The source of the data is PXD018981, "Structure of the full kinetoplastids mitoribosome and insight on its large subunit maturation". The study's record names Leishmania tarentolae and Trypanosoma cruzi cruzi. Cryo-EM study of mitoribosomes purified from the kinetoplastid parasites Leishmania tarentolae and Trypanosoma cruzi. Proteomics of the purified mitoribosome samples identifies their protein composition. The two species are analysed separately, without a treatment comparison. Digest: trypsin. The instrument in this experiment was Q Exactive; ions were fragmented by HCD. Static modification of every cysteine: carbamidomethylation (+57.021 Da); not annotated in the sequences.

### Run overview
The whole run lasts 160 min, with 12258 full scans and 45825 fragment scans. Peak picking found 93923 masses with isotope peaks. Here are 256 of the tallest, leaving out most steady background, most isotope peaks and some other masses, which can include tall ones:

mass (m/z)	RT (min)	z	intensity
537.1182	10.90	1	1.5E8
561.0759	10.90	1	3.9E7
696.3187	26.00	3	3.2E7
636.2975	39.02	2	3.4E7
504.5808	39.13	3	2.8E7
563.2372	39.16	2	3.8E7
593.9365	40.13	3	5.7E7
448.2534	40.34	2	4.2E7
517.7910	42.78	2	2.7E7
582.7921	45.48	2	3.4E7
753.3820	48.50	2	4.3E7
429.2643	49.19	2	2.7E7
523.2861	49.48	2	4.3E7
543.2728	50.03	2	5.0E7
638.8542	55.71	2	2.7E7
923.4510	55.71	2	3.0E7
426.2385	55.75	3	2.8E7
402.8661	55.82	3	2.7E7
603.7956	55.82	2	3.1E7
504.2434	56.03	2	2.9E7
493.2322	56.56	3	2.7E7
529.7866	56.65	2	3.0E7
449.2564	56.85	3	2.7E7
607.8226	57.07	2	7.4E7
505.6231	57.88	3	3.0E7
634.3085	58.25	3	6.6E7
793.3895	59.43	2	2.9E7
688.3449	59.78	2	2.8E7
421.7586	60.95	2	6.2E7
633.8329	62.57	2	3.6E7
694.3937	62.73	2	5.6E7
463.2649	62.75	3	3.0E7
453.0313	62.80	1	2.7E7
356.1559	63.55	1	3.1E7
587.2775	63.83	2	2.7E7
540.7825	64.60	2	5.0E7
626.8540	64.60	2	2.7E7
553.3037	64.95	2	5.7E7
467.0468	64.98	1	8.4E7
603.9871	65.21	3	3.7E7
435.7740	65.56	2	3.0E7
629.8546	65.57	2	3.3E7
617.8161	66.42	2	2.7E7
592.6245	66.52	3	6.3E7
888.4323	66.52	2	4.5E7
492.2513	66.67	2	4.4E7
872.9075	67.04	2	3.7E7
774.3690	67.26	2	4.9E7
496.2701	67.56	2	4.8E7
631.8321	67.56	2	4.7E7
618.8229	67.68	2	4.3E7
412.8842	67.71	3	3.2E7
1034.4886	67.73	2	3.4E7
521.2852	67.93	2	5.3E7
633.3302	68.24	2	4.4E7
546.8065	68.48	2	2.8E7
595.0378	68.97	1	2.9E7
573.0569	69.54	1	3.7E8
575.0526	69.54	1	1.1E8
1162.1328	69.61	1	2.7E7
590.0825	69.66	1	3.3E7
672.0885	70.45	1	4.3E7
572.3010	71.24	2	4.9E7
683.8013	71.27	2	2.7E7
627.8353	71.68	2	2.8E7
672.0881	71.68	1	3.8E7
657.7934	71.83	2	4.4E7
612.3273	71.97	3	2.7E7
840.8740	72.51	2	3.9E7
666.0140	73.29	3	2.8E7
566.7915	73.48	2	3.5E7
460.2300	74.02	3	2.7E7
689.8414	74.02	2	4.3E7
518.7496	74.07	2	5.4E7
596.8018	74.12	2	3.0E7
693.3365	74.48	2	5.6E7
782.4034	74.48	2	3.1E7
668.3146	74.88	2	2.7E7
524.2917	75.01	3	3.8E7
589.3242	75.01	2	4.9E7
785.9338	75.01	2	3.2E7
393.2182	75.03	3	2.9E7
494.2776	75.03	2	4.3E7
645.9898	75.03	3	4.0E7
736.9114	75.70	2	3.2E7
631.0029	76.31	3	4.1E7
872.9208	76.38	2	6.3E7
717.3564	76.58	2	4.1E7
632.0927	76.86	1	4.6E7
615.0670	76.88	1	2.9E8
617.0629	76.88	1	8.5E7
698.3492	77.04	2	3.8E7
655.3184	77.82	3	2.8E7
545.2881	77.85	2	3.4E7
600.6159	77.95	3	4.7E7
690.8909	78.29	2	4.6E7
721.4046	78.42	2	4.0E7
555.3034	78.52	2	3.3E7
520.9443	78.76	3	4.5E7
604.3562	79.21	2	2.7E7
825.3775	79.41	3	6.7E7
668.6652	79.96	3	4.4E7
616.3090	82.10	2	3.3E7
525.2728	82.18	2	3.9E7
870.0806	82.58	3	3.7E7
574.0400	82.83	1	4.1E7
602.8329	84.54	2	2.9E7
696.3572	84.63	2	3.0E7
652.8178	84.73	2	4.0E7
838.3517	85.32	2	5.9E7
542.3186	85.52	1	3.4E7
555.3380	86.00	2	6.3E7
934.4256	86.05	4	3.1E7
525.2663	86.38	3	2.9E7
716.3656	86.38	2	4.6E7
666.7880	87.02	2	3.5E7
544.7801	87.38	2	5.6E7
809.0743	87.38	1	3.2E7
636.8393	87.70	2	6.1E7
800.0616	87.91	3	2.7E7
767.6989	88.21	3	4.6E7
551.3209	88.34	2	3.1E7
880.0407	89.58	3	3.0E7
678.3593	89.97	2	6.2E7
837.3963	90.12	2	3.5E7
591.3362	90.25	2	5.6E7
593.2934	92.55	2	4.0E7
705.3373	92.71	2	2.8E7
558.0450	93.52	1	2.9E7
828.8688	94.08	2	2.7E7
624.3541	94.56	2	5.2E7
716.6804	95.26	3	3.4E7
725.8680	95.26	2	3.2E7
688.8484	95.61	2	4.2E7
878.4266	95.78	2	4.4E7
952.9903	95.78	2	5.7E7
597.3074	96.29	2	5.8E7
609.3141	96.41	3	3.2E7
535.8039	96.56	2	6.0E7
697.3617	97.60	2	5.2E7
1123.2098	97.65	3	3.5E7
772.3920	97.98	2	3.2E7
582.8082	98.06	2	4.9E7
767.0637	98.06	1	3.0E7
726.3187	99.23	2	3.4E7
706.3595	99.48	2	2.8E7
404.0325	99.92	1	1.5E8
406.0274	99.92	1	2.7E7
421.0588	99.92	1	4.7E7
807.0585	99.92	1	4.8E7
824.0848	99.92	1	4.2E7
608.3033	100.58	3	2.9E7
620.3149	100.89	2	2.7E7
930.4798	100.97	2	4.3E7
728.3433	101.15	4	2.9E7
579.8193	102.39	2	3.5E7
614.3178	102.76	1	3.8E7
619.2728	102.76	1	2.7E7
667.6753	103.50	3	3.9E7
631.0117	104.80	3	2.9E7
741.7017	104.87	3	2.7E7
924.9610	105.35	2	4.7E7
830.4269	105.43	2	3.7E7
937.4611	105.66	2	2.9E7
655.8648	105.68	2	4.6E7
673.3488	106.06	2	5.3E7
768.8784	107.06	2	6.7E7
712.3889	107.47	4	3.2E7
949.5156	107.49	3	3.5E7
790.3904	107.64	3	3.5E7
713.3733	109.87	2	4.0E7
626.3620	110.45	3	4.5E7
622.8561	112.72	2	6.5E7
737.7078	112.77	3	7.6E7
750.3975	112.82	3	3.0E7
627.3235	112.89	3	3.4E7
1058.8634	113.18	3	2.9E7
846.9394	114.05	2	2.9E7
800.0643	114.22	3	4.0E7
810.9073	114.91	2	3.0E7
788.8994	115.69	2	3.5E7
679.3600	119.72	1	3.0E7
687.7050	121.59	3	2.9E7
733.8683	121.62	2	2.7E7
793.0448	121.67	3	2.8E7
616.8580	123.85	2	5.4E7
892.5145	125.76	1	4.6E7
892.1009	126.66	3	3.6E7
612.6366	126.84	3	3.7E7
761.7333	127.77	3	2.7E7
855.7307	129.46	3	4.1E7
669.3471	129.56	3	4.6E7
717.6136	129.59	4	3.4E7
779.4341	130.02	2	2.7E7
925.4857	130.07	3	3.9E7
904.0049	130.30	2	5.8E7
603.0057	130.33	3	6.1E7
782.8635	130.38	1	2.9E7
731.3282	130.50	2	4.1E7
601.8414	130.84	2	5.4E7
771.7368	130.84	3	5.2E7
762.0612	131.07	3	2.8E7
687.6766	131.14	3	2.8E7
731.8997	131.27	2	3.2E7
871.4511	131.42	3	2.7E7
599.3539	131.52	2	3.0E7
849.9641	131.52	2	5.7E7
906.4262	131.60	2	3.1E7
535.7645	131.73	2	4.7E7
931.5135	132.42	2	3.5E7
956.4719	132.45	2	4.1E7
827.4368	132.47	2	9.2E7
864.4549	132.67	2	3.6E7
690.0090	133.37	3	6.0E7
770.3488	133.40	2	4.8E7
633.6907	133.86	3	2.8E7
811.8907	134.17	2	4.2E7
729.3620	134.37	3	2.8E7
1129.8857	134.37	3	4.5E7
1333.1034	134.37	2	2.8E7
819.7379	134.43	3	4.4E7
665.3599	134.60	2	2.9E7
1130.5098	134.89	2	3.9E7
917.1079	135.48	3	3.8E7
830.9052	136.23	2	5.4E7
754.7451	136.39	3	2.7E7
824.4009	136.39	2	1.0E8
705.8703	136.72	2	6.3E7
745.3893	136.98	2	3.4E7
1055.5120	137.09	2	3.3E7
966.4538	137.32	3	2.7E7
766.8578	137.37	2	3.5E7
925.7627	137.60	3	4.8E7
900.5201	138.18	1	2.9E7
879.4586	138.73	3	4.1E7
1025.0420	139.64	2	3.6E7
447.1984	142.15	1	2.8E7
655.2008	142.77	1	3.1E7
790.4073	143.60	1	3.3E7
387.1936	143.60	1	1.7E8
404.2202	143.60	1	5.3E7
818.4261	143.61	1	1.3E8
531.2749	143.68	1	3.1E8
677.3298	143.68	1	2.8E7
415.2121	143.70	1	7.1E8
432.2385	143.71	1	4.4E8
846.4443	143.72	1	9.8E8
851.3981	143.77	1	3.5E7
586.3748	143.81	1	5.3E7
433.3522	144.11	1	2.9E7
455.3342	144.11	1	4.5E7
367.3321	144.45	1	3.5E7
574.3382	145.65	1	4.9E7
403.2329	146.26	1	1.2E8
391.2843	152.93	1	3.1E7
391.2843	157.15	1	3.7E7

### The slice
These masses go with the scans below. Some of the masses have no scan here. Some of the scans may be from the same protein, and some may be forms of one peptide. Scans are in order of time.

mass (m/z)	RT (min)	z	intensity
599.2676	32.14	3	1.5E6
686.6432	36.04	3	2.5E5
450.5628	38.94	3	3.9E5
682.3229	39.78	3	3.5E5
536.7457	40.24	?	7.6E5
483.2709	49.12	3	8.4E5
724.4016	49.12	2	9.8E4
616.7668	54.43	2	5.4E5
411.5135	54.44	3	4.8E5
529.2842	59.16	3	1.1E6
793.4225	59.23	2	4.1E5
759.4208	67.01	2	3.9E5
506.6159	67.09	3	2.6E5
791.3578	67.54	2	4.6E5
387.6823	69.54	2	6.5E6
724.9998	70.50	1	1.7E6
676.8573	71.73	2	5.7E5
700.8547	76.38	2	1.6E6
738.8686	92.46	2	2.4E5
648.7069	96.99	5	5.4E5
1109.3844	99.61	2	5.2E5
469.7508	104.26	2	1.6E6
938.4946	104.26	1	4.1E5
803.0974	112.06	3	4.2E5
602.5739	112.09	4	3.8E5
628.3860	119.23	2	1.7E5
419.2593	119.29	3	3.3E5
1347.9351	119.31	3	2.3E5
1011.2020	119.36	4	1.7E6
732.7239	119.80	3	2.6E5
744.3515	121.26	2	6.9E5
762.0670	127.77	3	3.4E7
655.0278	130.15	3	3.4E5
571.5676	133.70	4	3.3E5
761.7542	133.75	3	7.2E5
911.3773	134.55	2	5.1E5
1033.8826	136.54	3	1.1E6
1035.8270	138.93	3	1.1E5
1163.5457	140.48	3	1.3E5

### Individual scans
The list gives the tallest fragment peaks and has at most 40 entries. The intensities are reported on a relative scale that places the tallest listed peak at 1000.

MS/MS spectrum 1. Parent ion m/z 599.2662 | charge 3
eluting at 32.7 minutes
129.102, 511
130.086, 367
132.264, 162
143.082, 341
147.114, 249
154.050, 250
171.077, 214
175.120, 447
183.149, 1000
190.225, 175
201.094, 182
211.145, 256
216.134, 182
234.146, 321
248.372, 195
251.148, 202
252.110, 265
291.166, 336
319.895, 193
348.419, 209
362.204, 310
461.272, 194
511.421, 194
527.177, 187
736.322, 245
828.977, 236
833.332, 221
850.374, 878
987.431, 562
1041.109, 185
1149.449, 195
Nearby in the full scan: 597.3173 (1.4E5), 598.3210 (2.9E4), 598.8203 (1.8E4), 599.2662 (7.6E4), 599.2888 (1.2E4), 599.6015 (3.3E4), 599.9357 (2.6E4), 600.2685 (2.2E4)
Candidate: unknown

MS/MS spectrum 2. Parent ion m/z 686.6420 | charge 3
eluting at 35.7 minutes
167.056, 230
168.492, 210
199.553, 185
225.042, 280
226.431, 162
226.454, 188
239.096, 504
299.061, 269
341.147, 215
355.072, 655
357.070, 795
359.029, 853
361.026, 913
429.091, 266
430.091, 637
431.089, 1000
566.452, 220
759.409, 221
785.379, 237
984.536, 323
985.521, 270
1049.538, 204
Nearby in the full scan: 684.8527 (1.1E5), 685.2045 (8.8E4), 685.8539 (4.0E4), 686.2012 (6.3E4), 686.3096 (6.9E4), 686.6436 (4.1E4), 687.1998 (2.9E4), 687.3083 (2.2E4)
Candidate: DWLMCHETPEERVEAR
Estimated probability: 40%
Protein: Uncharacterized protein (ECC02_001222, A0A7J6YFN3, Trypanosoma cruzi), if the peptide is right
Ion assignments: y6 759.41 | y8 985.52

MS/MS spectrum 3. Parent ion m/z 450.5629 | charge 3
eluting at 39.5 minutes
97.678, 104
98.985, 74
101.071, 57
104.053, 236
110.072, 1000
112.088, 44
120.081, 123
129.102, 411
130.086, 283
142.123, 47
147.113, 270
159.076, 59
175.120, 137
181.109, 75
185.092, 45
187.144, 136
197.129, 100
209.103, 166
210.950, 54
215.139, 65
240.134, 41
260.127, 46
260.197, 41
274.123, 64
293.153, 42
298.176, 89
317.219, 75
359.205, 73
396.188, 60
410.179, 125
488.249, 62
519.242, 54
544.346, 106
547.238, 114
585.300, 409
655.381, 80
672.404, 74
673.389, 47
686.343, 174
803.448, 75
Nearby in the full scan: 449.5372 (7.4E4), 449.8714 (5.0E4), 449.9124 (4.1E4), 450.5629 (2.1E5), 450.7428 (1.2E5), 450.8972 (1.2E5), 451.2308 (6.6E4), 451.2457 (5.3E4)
Candidate: HASNHMQGGLGLK
Estimated probability: 99%
Protein: Uncharacterized protein (LtaPh_3011300, A0A640KT38)
Ion assignments: y1 147.11 | y2 260.20 | y3 317.22 | y6 544.35 | y7 672.40 | y8 803.45 | b2 209.10 | b4 410.18 | b5 547.24 | b5++ 274.12 | y1-H2O 129.10 | y1-NH3 130.09 | y7-NH3 655.38 | a2 181.11 | a5 519.24 | int. AS 159.08 | imm(Q) 101.07 | imm(M) 104.05 | imm(H) 110.07

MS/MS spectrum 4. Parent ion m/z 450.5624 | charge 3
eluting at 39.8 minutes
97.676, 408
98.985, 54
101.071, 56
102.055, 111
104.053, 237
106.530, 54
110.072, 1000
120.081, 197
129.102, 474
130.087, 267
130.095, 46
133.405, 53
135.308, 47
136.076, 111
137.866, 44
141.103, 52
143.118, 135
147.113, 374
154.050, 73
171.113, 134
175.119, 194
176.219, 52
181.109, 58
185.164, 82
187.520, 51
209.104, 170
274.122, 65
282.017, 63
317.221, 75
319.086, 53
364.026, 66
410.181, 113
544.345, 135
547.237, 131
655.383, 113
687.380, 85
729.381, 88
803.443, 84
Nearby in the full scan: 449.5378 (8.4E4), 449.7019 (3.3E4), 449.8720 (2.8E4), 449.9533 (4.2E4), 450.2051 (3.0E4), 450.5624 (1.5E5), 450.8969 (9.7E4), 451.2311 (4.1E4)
The same precursor as scan 3 and at about the same time. The peaks in common include scan 3's b2, b4, b5, b5++, y1, y3, y6 and y8.
Candidate: HASNHMQGGLGLK
Estimated probability: 99%
Protein: Uncharacterized protein (LtaPh_3011300, A0A640KT38)
Ion assignments: y1 147.11 | y3 317.22 | y6 544.35 | y8 803.44 | b2 209.10 | b4 410.18 | b5 547.24 | b5++ 274.12 | y1-H2O 129.10 | y1-NH3 130.09 | y7-NH3 655.38 | a2 181.11 | int. GL-CO 143.12 | int. GL 171.11 | imm(Q) 101.07 | imm(M) 104.05 | imm(H) 110.07

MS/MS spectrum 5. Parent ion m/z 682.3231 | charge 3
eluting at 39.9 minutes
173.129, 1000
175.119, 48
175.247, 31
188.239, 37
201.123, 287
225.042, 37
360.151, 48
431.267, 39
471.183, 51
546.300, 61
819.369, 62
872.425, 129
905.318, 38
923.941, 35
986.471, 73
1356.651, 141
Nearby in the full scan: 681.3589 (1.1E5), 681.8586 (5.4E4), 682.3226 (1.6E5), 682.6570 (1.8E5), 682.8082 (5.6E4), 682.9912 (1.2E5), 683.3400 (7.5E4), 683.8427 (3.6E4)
Candidate: TVSGSGAEPSSVNPNDDRQK
Estimated probability: 90%
Protein: Succinyl-CoA:3-ketoacid-coenzyme A transferase (LtaPh_3325600, A0A640KWV1)
Ion assignments: y3 431.27 | y4 546.30 | y7 872.43 | y8 986.47 | y12 1356.65 | b2 201.12 | a2 173.13

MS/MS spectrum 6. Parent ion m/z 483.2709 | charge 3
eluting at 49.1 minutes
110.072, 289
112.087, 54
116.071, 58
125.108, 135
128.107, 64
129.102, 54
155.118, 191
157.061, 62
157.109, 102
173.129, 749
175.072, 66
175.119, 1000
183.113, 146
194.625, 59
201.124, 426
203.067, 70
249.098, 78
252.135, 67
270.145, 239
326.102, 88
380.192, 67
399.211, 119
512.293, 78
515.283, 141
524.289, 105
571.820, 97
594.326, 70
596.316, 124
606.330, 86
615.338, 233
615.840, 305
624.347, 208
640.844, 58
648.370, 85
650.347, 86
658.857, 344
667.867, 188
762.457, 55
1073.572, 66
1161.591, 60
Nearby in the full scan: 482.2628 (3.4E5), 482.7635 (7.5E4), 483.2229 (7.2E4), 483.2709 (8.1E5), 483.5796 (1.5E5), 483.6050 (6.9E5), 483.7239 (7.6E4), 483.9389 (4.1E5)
Candidate: LSSITSSIRDGRR
Estimated probability: 99%
Protein: Uncharacterized protein (LtaPh_3011300, A0A640KT38)
Ion assignments: y1 175.12 | y3++ 194.63 | y4++ 252.14 | y9++ 524.29 | y11++ 624.35 | y12++ 667.87 | b2 201.12 | y1-H2O 157.11 | y9-H2O++ 515.28 | y10-H2O++ 571.82 | y11-H2O++ 615.34 | y11-NH3++ 615.84 | y12-H2O++ 658.86 | b2-H2O 183.11 | b3-H2O 270.15 | a2 173.13 | int. SS-H2O 157.06 | int. SS 175.07 | imm(R-NH3) 112.09

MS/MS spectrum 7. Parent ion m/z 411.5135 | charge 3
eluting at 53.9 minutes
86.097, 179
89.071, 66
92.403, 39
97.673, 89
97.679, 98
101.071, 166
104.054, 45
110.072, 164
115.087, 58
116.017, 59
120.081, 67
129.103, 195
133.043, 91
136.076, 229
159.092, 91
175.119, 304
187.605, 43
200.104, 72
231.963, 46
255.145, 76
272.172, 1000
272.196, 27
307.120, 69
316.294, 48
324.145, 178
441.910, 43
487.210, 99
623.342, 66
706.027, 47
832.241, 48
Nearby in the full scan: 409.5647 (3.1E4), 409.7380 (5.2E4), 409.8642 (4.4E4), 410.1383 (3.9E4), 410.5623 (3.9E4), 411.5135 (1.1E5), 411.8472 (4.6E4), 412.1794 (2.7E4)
Candidate: WHYCAQDPR
Estimated probability: 99%
Protein: Uncharacterized protein (LtaPh_3011300, A0A640KT38)
Ion assignments: y1 175.12 | y2 272.17 | b2 324.15 | b3 487.21 | y2-NH3 255.15 | int. AQ 200.10 | imm(Q) 101.07 | imm(H) 110.07 | imm(C(cam)) 133.04 | imm(Y) 136.08 | imm(W) 159.09

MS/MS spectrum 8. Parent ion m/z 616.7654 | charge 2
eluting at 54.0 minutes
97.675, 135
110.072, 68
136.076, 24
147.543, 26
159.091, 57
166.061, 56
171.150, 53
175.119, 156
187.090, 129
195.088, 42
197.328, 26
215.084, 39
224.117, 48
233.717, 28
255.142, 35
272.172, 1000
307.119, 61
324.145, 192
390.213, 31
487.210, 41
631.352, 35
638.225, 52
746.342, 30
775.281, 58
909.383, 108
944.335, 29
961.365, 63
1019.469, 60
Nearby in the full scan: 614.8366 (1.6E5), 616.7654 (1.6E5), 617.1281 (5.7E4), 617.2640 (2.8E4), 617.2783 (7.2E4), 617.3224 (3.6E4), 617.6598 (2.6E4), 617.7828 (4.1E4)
The same neutral mass as scan 7, in a different charge state and at about the same time. The peaks in common include that scan's b2, b3, y1 and y2.
Candidate: WHYCAQDPR
Estimated probability: 99%
Protein: Uncharacterized protein (LtaPh_3011300, A0A640KT38)
Ion assignments: y1 175.12 | y2 272.17 | y7 909.38 | b2 324.15 | b3 487.21 | b7 961.37 | y2-NH3 255.14 | b7-NH3 944.34 | imm(H) 110.07 | imm(Y) 136.08 | imm(W) 159.09

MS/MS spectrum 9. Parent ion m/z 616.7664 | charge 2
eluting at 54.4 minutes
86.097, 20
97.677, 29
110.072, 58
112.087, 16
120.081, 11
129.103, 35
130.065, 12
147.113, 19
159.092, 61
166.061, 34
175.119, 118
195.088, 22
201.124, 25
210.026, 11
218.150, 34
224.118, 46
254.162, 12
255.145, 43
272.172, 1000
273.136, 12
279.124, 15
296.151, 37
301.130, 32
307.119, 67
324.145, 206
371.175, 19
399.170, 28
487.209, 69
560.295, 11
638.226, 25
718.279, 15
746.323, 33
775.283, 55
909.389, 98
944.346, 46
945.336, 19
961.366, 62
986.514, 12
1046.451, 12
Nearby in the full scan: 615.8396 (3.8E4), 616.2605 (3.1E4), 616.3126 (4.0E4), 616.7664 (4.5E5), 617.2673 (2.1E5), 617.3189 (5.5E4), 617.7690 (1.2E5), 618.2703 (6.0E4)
The same neutral mass as scan 7, at another charge and at about the same time. The peaks in common include that scan's b2, b3, y1 and y2.
Candidate: WHYCAQDPR
Estimated probability: 99%
Protein: Uncharacterized protein (LtaPh_3011300, A0A640KT38)
Ion assignments: y1 175.12 | y2 272.17 | y6 746.32 | y7 909.39 | y8 1046.45 | b2 324.15 | b3 487.21 | b5 718.28 | b7 961.37 | y2-H2O 254.16 | y2-NH3 255.15 | a2 296.15 | int. HY-CO 273.14 | int. HY 301.13 | imm(H) 110.07 | imm(R-NH3) 112.09 | imm(W) 159.09

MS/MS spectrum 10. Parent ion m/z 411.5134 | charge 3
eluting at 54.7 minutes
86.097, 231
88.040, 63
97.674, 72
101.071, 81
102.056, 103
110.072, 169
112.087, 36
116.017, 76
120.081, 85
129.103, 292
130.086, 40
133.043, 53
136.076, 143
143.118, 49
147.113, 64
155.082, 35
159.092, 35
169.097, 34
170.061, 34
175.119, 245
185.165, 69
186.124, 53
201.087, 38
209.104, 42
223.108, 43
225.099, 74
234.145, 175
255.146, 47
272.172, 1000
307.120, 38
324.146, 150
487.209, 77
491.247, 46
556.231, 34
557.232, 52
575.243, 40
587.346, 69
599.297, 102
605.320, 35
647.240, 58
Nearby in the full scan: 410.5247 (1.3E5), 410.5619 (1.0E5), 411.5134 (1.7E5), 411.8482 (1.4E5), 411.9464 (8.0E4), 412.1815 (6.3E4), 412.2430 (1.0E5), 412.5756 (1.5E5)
Same neutral mass as scan 9, in a different charge state and at about the same time. Shared peaks include that scan's b2, b3, y1 and y2.
Candidate: WHYCAQDPR
Estimated probability: 99%
Protein: Uncharacterized protein (LtaPh_3011300, A0A640KT38)
Ion assignments: y1 175.12 | y2 272.17 | b2 324.15 | b3 487.21 | b4 647.24 | y2-NH3 255.15 | imm(D) 88.04 | imm(Q) 101.07 | imm(H) 110.07 | imm(R-NH3) 112.09 | imm(C(cam)) 133.04 | imm(Y) 136.08 | imm(W) 159.09

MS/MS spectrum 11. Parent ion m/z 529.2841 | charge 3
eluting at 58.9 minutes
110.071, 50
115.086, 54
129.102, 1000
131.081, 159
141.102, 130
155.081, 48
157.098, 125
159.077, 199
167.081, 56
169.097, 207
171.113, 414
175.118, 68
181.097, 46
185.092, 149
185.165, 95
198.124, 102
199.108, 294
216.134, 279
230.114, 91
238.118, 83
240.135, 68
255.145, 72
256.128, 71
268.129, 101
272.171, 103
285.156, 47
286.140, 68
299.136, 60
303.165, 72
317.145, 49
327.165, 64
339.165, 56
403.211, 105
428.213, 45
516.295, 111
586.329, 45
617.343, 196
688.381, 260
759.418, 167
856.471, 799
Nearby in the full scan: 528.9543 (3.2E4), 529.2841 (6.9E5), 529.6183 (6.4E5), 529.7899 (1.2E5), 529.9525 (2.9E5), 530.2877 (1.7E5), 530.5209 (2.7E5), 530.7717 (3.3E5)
Candidate: TPSAASSKPAATLMPR
Estimated probability: 99%
Protein: Uncharacterized protein (LtaPh_3011300, A0A640KT38)
Ion assignments: y1 175.12 | y2 272.17 | y3 403.21 | y4 516.30 | y5 617.34 | y6 688.38 | y7 759.42 | y8 856.47 | b2 199.11 | b3 286.14 | b5 428.21 | y2-NH3 255.15 | b2-H2O 181.10 | b3-H2O 268.13 | b4-H2O 339.17 | a2 171.11 | int. SA-CO 131.08 | int. PA-CO 141.10 | int. PS-CO 157.10 | int. SA 159.08 | int. PS-H2O 167.08 | int. PA 169.10 | int. PS 185.09 | int. SK-H2O 198.12 | int. SK 216.13 | int. SAA 230.11 | int. PSA-H2O 238.12 | int. PAA 240.14 | int. PSA 256.13 | int. SSK-H2O 285.16 | int. SSK 303.17 | int. SAAS 317.15 | int. PSAA 327.17

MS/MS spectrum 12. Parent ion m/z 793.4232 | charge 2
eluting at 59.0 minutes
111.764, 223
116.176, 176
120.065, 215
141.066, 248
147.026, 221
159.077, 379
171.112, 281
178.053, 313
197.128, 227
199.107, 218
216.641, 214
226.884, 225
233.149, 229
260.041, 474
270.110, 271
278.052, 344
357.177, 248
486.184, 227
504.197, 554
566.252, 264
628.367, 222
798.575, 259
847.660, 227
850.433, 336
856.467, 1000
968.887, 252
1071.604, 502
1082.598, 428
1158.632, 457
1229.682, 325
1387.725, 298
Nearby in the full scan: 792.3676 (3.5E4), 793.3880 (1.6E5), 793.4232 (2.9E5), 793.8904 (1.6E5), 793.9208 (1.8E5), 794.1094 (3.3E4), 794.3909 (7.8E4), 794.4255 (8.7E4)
Candidate: TPSAASSKPAATLMPR
Estimated probability: 90%
Protein: Uncharacterized protein (LtaPh_3011300, A0A640KT38)
Ion assignments: y8 856.47 | y10 1071.60 | y11 1158.63 | y12 1229.68 | y14 1387.73 | b2 199.11 | b4 357.18 | a2 171.11

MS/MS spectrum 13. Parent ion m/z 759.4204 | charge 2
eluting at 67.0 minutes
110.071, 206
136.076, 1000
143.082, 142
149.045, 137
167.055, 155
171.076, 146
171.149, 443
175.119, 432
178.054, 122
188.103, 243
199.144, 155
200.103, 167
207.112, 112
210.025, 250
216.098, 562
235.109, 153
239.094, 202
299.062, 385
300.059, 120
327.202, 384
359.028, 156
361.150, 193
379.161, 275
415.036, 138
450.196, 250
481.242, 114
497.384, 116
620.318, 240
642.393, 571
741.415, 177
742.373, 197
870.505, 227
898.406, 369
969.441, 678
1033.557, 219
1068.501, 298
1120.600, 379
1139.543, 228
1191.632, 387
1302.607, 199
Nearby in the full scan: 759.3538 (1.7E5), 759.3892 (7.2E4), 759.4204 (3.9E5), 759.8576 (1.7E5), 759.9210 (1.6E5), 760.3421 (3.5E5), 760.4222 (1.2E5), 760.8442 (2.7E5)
Candidate: VVQASYEVPIEKR
Estimated probability: 99%
Protein: Succinyl-CoA:3-ketoacid-coenzyme A transferase (LtaPh_3325600, A0A640KWV1)
Ion assignments: y1 175.12 | y5 642.39 | y7 870.51 | y8 1033.56 | y9 1120.60 | y10 1191.63 | b2 199.14 | b3 327.20 | a2 171.15 | int. QASY 450.20 | imm(Y) 136.08

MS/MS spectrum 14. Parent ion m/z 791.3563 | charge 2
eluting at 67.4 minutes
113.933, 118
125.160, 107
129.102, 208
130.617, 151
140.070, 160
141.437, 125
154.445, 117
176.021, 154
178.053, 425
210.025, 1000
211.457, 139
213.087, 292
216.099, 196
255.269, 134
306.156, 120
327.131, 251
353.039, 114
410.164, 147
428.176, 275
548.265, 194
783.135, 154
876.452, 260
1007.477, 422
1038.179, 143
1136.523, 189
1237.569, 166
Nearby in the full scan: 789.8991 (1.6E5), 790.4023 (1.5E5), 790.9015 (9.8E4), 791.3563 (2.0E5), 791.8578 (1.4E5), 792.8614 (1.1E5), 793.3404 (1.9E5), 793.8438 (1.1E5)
Candidate: ETNTEMTNIENASK
Estimated probability: 90%
Protein: Uncharacterized protein (LtaPh_3107781, A0A640KNL0)
Ion assignments: y5 548.27 | y9 1007.48 | y10 1136.52 | y11 1237.57 | y1-H2O 129.10 | b2-H2O 213.09 | b3-H2O 327.13 | b4-H2O 428.18

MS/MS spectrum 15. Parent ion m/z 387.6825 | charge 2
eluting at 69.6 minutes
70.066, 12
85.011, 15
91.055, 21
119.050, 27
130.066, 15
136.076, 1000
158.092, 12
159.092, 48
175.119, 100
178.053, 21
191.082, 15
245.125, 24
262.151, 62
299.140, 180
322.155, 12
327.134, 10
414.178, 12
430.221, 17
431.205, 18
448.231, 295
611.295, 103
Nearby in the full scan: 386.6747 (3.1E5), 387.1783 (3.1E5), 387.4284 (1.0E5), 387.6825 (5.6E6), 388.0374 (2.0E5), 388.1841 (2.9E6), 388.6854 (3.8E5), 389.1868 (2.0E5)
Candidate: no confident match

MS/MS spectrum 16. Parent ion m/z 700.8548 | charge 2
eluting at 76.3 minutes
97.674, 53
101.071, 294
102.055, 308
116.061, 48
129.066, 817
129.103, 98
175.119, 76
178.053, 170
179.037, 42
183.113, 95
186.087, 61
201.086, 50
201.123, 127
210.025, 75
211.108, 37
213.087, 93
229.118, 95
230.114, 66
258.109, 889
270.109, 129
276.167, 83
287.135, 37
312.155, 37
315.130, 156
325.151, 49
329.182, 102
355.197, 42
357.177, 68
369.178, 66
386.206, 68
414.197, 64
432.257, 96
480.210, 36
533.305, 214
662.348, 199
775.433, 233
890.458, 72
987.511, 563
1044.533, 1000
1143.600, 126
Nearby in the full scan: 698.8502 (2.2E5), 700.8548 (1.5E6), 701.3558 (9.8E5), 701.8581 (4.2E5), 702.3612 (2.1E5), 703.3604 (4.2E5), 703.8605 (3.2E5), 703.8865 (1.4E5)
Candidate: GAEVGPDLETGVTR
Estimated probability: 99%
Protein: Uncharacterized protein (LtaPh_3011300, A0A640KT38)
Ion assignments: y1 175.12 | y2 276.17 | y4 432.26 | y5 533.31 | y6 662.35 | y7 775.43 | y8 890.46 | y9 987.51 | y10 1044.53 | y11 1143.60 | b2 129.07 | b3 258.11 | b4 357.18 | b5 414.20 | a2 101.07 | a3 230.11 | a4 329.18 | a5 386.21 | int. VT-H2O 183.11 | int. AE 201.09 | int. VT 201.12 | int. EV-H2O 211.11 | int. PD 213.09 | int. EV 229.12 | int. GPD 270.11 | int. VGPD 369.18 | imm(E) 102.06

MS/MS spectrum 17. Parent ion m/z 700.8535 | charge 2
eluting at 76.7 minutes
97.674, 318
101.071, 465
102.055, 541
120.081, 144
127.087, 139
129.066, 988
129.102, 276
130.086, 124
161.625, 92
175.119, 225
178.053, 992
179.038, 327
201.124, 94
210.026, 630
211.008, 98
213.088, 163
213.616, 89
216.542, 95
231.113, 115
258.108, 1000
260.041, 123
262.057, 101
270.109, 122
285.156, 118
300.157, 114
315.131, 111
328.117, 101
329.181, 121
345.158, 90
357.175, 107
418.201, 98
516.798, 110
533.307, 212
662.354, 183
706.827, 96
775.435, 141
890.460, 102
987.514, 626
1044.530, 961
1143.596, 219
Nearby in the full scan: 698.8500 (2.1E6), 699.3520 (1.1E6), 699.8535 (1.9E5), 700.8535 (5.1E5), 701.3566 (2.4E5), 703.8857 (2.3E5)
The same precursor as scan 16 and at about the same time. The peaks in common include that scan's y1, y5, y6, y7, y8, y9, y10 and y11.
Candidate: GAEVGPDLETGVTR
Estimated probability: 99%
Protein: Uncharacterized protein (LtaPh_3011300, A0A640KT38)
Ion assignments: y1 175.12 | y5 533.31 | y6 662.35 | y7 775.44 | y8 890.46 | y9 987.51 | y10 1044.53 | y11 1143.60 | b2 129.07 | b3 258.11 | b4 357.18 | a2 101.07 | a4 329.18 | int. VT 201.12 | int. PD 213.09 | int. GPD 270.11 | int. AEV 300.16 | imm(E) 102.06

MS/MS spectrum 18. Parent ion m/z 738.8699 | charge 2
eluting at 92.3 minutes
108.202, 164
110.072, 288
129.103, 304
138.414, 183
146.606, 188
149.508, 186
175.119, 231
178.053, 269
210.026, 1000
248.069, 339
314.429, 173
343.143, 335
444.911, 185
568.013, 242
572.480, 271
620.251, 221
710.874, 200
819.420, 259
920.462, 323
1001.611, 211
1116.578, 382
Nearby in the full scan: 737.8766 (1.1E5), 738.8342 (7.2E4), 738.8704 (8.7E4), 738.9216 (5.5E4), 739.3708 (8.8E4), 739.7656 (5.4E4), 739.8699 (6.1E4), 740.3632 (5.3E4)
Candidate: CSLPVTGLNCVTR
Estimated probability: 90%
Protein: Succinyl-CoA:3-ketoacid-coenzyme A transferase (LtaPh_3325600, A0A640KWV1)
Ion assignments: y1 175.12 | y7 819.42 | y8 920.46 | y10 1116.58 | b2 248.07 | b3-H2O 343.14

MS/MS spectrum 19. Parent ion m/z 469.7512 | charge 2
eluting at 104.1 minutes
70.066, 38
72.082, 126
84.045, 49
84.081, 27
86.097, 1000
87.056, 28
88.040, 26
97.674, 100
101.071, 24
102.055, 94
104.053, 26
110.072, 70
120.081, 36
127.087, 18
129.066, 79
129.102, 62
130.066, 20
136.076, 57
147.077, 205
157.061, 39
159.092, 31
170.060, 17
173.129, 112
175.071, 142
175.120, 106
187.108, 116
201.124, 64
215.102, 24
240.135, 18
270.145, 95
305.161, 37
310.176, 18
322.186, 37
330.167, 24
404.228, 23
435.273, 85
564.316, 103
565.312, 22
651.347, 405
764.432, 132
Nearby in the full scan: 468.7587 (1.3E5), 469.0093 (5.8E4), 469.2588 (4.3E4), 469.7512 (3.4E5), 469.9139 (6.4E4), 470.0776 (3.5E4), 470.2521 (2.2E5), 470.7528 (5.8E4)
Candidate: SSLSELFR
Estimated probability: 99%
Protein: Uncharacterized protein (LtaPh_3011300, A0A640KT38)
Ion assignments: y1 175.12 | y2 322.19 | y3 435.27 | y4 564.32 | y5 651.35 | y6 764.43 | b2 175.07 | y2-NH3 305.16 | b2-H2O 157.06 | b3-H2O 270.15 | a2 147.08 | int. SL-CO 173.13 | int. SL 201.12 | int. LSE 330.17 | imm(E-H2O) 84.05 | imm(L/I) 86.10 | imm(E) 102.06 | imm(F) 120.08

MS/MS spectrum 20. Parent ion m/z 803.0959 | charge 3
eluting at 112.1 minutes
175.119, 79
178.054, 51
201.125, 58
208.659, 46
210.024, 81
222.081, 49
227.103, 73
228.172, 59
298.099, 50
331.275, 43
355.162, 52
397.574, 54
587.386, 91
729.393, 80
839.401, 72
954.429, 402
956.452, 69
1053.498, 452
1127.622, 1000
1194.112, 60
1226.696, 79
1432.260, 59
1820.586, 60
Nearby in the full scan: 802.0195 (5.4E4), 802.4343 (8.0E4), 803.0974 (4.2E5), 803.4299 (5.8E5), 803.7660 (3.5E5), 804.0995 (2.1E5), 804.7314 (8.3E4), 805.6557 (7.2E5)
Candidate: RPVQGEGDDVKVPEQWLTVVR
Estimated probability: 90%
Protein: Uncharacterized protein (LtaPh_3011300, A0A640KT38)
Ion assignments: y1 175.12 | y5 587.39 | y9 1127.62 | y10 1226.70 | b8 839.40 | b9 954.43 | b10 1053.50 | int. TV 201.13 | int. PE 227.10 | int. VK 228.17 | int. PEQ 355.16

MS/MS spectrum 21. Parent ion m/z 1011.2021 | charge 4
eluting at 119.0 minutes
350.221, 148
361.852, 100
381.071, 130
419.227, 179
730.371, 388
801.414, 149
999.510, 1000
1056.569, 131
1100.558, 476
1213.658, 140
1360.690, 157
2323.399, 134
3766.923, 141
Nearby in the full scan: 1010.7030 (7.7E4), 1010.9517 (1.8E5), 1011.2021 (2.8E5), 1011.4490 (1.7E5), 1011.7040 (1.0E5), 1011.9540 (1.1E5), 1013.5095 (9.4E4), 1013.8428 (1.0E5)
Candidate: VLHSSCSEGTLTHACSPCSAMMMSGFITPTAPDVSQGK with an M+2 precursor
Estimated probability: 60%
Protein: Uncharacterized protein (LtaPh_3011300, A0A640KT38), if the peptide is right
Ion assignments: y4 419.23 | y7 730.37 | y8 801.41 | y10 999.51 | y11 1100.56 | y12 1213.66 | y13 1360.69 | b3 350.22

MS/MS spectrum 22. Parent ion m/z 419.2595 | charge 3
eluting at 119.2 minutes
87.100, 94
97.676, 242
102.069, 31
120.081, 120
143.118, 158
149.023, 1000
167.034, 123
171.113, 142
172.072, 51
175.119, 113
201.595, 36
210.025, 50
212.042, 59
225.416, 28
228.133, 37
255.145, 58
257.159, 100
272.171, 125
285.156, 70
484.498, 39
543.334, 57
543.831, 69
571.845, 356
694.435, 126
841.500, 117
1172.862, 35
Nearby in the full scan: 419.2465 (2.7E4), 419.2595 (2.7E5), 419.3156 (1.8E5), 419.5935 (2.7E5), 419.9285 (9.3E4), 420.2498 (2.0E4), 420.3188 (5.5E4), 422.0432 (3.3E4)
Candidate: LGGGLFGLRIPR
Estimated probability: 99%
Protein: Uncharacterized protein (LtaPh_3011300, A0A640KT38)
Ion assignments: y1 175.12 | y2 272.17 | y10++ 543.33 | y11++ 571.85 | b2 171.11 | b3 228.13 | b4 285.16 | y2-NH3 255.15 | y6-NH3 694.44 | y7-NH3 841.50 | a2 143.12 | a4 257.16 | int. GGG 172.07 | imm(F) 120.08 | y10++ 13C 543.83

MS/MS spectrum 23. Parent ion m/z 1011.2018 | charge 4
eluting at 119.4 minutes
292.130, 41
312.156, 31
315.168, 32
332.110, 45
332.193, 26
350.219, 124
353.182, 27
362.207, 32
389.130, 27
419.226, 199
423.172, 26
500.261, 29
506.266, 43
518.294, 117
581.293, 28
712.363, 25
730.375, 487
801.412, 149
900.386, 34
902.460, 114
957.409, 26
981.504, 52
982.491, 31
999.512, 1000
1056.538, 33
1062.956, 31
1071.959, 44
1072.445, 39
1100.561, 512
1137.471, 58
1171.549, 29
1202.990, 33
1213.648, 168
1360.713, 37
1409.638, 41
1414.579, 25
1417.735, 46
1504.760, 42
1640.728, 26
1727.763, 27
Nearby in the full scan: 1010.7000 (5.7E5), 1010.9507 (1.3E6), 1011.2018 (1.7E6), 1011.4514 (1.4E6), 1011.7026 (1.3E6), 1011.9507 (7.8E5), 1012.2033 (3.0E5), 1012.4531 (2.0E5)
Candidate: VLHSSCSEGTLTHACSPCSAMMMSGFITPTAPDVSQGK with an M+2 precursor
Estimated probability: 99%
Protein: Uncharacterized protein (LtaPh_3011300, A0A640KT38)
Ion assignments: y3 332.19 | y4 419.23 | y5 518.29 | y7 730.38 | y8 801.41 | y9 902.46 | y10 999.51 | y10++ 500.26 | y11 1100.56 | y12 1213.65 | y13 1360.71 | y14 1417.74 | y15 1504.76 | b3 350.22 | b8 900.39 | b9 957.41 | b11 1171.55 | b13 1409.64 | b15 1640.73 | b16 1727.76 | b20++ 1071.96 | b21++ 1137.47 | b22++ 1202.99 | y3-NH3 315.17 | y7-H2O 712.36 | y10-H2O 981.50 | y10-NH3 982.49 | b5-H2O 506.27 | b20-H2O++ 1062.96 | int. SGF 292.13 | int. PDV 312.16 | int. FIT 362.21 | int. MSGF 423.17 | int. PTAPDV 581.29

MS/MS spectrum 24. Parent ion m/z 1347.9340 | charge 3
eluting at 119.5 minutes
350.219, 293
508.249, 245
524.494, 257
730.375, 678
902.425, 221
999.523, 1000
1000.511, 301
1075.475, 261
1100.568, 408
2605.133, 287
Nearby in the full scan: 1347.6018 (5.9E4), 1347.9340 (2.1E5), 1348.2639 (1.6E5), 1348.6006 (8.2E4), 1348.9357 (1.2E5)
Candidate: VLHSSCSEGTLTHACSPCSAMMMSGFITPTAPDVSQGK with an M+2 precursor
Estimated probability: 60%
Protein: Uncharacterized protein (LtaPh_3011300, A0A640KT38), if the peptide is right
Ion assignments: y7 730.38 | y10 999.52 | y11 1100.57 | b3 350.22

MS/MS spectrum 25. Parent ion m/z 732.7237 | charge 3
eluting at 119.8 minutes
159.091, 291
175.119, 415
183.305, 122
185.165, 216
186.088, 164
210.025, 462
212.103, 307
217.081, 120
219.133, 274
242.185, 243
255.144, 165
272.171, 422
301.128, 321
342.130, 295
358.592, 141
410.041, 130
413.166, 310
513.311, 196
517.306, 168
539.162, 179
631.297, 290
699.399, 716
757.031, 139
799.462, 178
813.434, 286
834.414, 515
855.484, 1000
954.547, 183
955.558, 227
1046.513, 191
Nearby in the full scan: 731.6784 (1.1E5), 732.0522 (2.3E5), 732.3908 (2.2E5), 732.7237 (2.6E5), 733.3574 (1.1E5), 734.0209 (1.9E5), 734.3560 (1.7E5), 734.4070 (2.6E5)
Candidate: VLKEDIDPNSEVGVWQLPR with an M+2 precursor
Estimated probability: 90%
Protein: Uncharacterized protein (LtaPh_3011300, A0A640KT38)
Ion assignments: y1 175.12 | y2 272.17 | y4 513.31 | y5 699.40 | y7 855.48 | y8 954.55 | b7 813.43 | y2-NH3 255.14 | a2 185.17 | int. PN 212.10 | int. SE 217.08 | int. LK 242.19 | imm(W) 159.09 | y8 13C 955.56

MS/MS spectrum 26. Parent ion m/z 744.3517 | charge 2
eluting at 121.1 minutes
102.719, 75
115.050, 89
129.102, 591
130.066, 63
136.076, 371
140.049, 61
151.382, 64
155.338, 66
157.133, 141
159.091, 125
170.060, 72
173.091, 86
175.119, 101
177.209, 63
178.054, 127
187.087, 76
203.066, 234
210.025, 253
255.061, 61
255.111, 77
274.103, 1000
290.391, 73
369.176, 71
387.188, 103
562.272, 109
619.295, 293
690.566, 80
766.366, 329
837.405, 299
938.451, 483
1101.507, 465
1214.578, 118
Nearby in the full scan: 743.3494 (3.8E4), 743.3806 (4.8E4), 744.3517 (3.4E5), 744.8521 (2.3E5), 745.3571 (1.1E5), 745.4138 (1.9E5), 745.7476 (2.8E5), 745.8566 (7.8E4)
Candidate: SDALYTAFGGLGCR
Estimated probability: 99%
Protein: Uncharacterized protein (LtaPh_3107781, A0A640KNL0)
Ion assignments: y1 175.12 | y5 562.27 | y6 619.30 | y7 766.37 | y8 837.41 | y9 938.45 | y10 1101.51 | b2 203.07 | b3 274.10 | b4 387.19 | b4-H2O 369.18 | int. GG 115.05 | int. TA 173.09 | imm(Y) 136.08

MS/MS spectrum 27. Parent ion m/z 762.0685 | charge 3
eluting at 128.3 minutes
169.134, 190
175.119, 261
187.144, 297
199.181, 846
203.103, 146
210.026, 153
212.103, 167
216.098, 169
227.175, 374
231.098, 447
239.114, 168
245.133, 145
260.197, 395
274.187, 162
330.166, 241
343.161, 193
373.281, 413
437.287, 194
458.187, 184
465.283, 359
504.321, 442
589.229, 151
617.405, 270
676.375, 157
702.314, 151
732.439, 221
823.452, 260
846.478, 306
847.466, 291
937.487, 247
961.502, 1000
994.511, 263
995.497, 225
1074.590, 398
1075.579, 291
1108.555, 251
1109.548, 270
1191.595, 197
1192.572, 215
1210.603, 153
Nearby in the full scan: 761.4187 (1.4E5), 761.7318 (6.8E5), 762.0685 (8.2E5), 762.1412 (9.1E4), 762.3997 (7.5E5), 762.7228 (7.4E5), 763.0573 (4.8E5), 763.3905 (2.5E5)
Candidate: no confident match
Several fragments fit a peptide of similar m/z: IITHPNFNGNTLDNDIMLIK, 3+, precursor 761.73. Ions: b2 227.18 | y2 260.20 | y3 373.28 | b4 465.28 | y4 504.32 | y5 617.41 | b6 676.38 | b7 823.45 | y7 846.48 | b8 937.49 | y8 961.50 | b9 994.51 | y9 1074.59 | b10 1108.56

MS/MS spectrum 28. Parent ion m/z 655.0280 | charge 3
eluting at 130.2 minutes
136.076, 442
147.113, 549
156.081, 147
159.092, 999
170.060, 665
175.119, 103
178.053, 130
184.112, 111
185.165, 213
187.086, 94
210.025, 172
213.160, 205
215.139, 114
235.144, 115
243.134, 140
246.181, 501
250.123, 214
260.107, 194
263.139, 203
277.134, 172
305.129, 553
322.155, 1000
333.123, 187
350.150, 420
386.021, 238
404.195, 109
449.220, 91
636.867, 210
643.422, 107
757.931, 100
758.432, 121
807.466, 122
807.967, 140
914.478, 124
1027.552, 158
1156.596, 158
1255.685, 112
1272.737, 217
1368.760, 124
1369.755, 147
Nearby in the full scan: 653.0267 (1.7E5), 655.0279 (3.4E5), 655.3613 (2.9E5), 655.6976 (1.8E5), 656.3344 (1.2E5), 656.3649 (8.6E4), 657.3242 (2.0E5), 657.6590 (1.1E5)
Candidate: WYVLEPTIRPDYAIVK
Estimated probability: 90%
Protein: Succinyl-CoA:3-ketoacid-coenzyme A transferase (LtaPh_3325600, A0A640KWV1)
Ion assignments: y1 147.11 | y2 246.18 | y11 1272.74 | y11++ 636.87 | y13++ 757.93 | y14++ 807.47 | b2 350.15 | b3 449.22 | b10 1255.69 | a2 322.16 | int. VL-CO 185.17 | int. VL 213.16 | int. TI 215.14 | int. YV-CO 235.14 | int. LE 243.13 | int. YV 263.14 | imm(Y) 136.08 | imm(W) 159.09 | y13++ 13C 758.43 | y14++ 13C 807.97

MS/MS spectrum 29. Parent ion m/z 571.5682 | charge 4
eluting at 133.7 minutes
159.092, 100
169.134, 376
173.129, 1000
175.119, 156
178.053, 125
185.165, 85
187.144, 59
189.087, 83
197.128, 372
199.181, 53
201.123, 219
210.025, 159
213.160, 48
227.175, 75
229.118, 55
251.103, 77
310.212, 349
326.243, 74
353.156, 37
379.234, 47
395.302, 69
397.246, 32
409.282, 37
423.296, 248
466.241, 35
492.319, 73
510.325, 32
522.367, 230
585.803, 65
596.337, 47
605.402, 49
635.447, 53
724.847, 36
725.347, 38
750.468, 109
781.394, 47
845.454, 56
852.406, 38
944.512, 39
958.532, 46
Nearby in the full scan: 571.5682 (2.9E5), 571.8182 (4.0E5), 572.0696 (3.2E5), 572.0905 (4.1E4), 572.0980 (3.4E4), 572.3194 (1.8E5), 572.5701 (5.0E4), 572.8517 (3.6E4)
Candidate: SLPVLLVLDYSTITGDRGHAR
Estimated probability: 90%
Protein: Uncharacterized protein (LtaPh_3011300, A0A640KT38)
Ion assignments: y1 175.12 | y5 596.34 | y11++ 585.80 | y13++ 724.85 | y14++ 781.39 | b2 201.12 | b4 397.25 | b5 510.33 | y8-NH3 852.41 | b4-H2O 379.23 | b5-H2O 492.32 | b6-H2O 605.40 | a2 173.13 | int. LPV 310.21 | int. VLL 326.24 | int. LPVL 423.30 | int. PVLLV 522.37 | int. PVLLVL 635.45 | y13++ 13C 725.35

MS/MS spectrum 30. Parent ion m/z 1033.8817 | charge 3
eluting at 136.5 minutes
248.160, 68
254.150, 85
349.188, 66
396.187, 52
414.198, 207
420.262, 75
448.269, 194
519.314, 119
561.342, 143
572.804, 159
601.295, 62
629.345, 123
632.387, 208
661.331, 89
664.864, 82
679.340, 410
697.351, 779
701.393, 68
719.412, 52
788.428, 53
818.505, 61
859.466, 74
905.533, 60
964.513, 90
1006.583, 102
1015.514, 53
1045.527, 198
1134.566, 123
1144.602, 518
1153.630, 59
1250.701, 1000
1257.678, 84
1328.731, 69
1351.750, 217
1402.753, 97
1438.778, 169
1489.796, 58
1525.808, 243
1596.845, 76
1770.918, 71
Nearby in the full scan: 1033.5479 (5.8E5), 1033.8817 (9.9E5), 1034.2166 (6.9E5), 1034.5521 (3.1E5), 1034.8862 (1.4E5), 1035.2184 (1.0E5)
Candidate: APSGTPSVPPPGVLASSASSTPFTSSVLASLTK with an M+1 precursor
Estimated probability: 98%
Protein: Uncharacterized protein (LtaPh_3011300, A0A640KT38)
Ion assignments: y2 248.16 | y4 448.27 | y5 519.31 | y6 632.39 | y8 818.51 | y9 905.53 | y10 1006.58 | y11 1153.63 | y12 1250.70 | y13 1351.75 | y14 1438.78 | y15 1525.81 | y16 1596.85 | y18 1770.92 | b5 414.20 | b8 697.35 | b12 1045.53 | b13 1144.60 | b14 1257.68 | b15 1328.73 | b5-H2O 396.19 | b8-H2O 679.34 | int. PGV 254.15 | int. PPPG 349.19 | int. PPPGVL 561.34

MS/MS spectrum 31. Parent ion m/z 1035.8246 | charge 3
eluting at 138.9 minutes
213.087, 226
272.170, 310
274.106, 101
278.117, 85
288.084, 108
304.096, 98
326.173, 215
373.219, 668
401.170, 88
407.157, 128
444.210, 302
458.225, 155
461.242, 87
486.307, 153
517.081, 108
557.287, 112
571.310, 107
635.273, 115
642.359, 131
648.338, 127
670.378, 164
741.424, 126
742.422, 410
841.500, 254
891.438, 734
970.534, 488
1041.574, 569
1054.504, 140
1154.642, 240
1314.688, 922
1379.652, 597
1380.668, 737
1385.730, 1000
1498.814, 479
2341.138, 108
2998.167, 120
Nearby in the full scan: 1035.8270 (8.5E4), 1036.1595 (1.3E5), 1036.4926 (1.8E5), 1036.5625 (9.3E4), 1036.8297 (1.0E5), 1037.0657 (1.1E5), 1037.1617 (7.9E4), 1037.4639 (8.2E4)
Candidate: not identified

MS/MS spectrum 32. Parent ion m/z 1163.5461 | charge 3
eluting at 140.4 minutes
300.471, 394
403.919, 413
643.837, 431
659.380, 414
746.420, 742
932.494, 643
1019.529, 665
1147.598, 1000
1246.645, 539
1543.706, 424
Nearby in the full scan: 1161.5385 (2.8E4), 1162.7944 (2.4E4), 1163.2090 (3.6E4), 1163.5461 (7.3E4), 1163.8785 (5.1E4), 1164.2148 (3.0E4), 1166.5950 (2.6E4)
Candidate: ETNTEMTNIENASKTDMMSLVQSWSAQLATR with an M+1 precursor
Estimated probability: 60%
Protein: Uncharacterized protein (LtaPh_3107781, A0A640KNL0), if the peptide is right
Ion assignments: y6 659.38 | y7 746.42 | y8 932.49 | y9 1019.53 | y10 1147.60 | y11 1246.65

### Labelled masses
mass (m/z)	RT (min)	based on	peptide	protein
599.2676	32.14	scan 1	not assigned	-
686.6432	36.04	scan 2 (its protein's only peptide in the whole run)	DWLMCHETPEERVEAR (only a guess)	Uncharacterized protein (A0A7J6YFN3), if the peptide is right (rests on one peptide)
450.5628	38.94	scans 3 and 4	HASNHMQGGLGLK	Uncharacterized protein (A0A640KT38)
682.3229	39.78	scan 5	TVSGSGAEPSSVNPNDDRQK	Succinyl-CoA:3-ketoacid-coenzyme A transferase (A0A640KWV1)
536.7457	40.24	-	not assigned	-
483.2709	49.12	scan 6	LSSITSSIRDGRR	Uncharacterized protein (A0A640KT38)
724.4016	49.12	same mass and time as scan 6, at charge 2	LSSITSSIRDGRR	Uncharacterized protein (A0A640KT38)
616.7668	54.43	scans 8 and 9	WHYCAQDPR	Uncharacterized protein (A0A640KT38)
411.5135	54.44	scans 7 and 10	WHYCAQDPR	Uncharacterized protein (A0A640KT38)
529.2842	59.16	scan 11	TPSAASSKPAATLMPR	Uncharacterized protein (A0A640KT38)
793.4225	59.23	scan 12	TPSAASSKPAATLMPR	Uncharacterized protein (A0A640KT38)
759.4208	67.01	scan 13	VVQASYEVPIEKR	Succinyl-CoA:3-ketoacid-coenzyme A transferase (A0A640KWV1)
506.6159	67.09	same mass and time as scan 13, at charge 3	VVQASYEVPIEKR	Succinyl-CoA:3-ketoacid-coenzyme A transferase (A0A640KWV1)
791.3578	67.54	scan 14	ETNTEMTNIENASK	Uncharacterized protein (A0A640KNL0)
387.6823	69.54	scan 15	not assigned	-
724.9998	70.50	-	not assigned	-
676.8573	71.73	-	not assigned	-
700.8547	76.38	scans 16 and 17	GAEVGPDLETGVTR	Uncharacterized protein (A0A640KT38)
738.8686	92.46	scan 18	CSLPVTGLNCVTR	Succinyl-CoA:3-ketoacid-coenzyme A transferase (A0A640KWV1)
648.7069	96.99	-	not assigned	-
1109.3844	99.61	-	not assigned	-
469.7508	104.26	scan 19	SSLSELFR	Uncharacterized protein (A0A640KT38)
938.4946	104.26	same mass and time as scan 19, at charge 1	SSLSELFR	Uncharacterized protein (A0A640KT38)
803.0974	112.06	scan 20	RPVQGEGDDVKVPEQWLTVVR	Uncharacterized protein (A0A640KT38)
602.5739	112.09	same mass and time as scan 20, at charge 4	RPVQGEGDDVKVPEQWLTVVR	Uncharacterized protein (A0A640KT38)
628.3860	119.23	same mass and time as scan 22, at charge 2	LGGGLFGLRIPR	Uncharacterized protein (A0A640KT38)
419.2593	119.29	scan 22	LGGGLFGLRIPR	Uncharacterized protein (A0A640KT38)
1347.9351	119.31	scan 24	VLHSSCSEGTLTHACSPCSAMMMSGFITPTAPDVSQGK with an M+2 precursor (uncertain)	Uncharacterized protein (A0A640KT38), if the peptide is right
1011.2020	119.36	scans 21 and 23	VLHSSCSEGTLTHACSPCSAMMMSGFITPTAPDVSQGK with an M+2 precursor	Uncharacterized protein (A0A640KT38)
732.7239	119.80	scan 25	VLKEDIDPNSEVGVWQLPR with an M+2 precursor	Uncharacterized protein (A0A640KT38)
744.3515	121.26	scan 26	SDALYTAFGGLGCR	Uncharacterized protein (A0A640KNL0)
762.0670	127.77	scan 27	not assigned	-
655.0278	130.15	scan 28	WYVLEPTIRPDYAIVK	Succinyl-CoA:3-ketoacid-coenzyme A transferase (A0A640KWV1)
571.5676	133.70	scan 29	SLPVLLVLDYSTITGDRGHAR	Uncharacterized protein (A0A640KT38)
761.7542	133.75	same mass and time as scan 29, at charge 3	SLPVLLVLDYSTITGDRGHAR	Uncharacterized protein (A0A640KT38)
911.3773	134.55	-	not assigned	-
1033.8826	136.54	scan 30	APSGTPSVPPPGVLASSASSTPFTSSVLASLTK with an M+1 precursor	Uncharacterized protein (A0A640KT38)
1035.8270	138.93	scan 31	not assigned	-
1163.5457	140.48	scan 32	ETNTEMTNIENASKTDMMSLVQSWSAQLATR with an M+1 precursor (uncertain)	Uncharacterized protein (A0A640KNL0), if the peptide is right

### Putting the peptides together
- Scans 3, 4, 6, 7, 8, 9, 10, 11, 12, 16, 17, 19, 20, 22, 23, 25, 29 and 30: 12 peptides of Uncharacterized protein (LtaPh_3011300, A0A640KT38). These scans cover residues 43-80, 139-159, 210-223, 258-290, 299-336, 392-427 and 440-476 of its 538 residues. Scans 21 and 24 may belong here too.
- Scans 5, 13, 18 and 28: 4 peptides of Succinyl-CoA:3-ketoacid-coenzyme A transferase (LtaPh_3325600, A0A640KWV1). These scans cover residues 168-183, 241-273 and 424-436 of its 489 residues.
- Scans 14 and 26: 2 peptides of Uncharacterized protein (LtaPh_3107781, A0A640KNL0). These scans cover residues 274-287 and 305-318 of its 386 residues. Scan 32 may belong here too.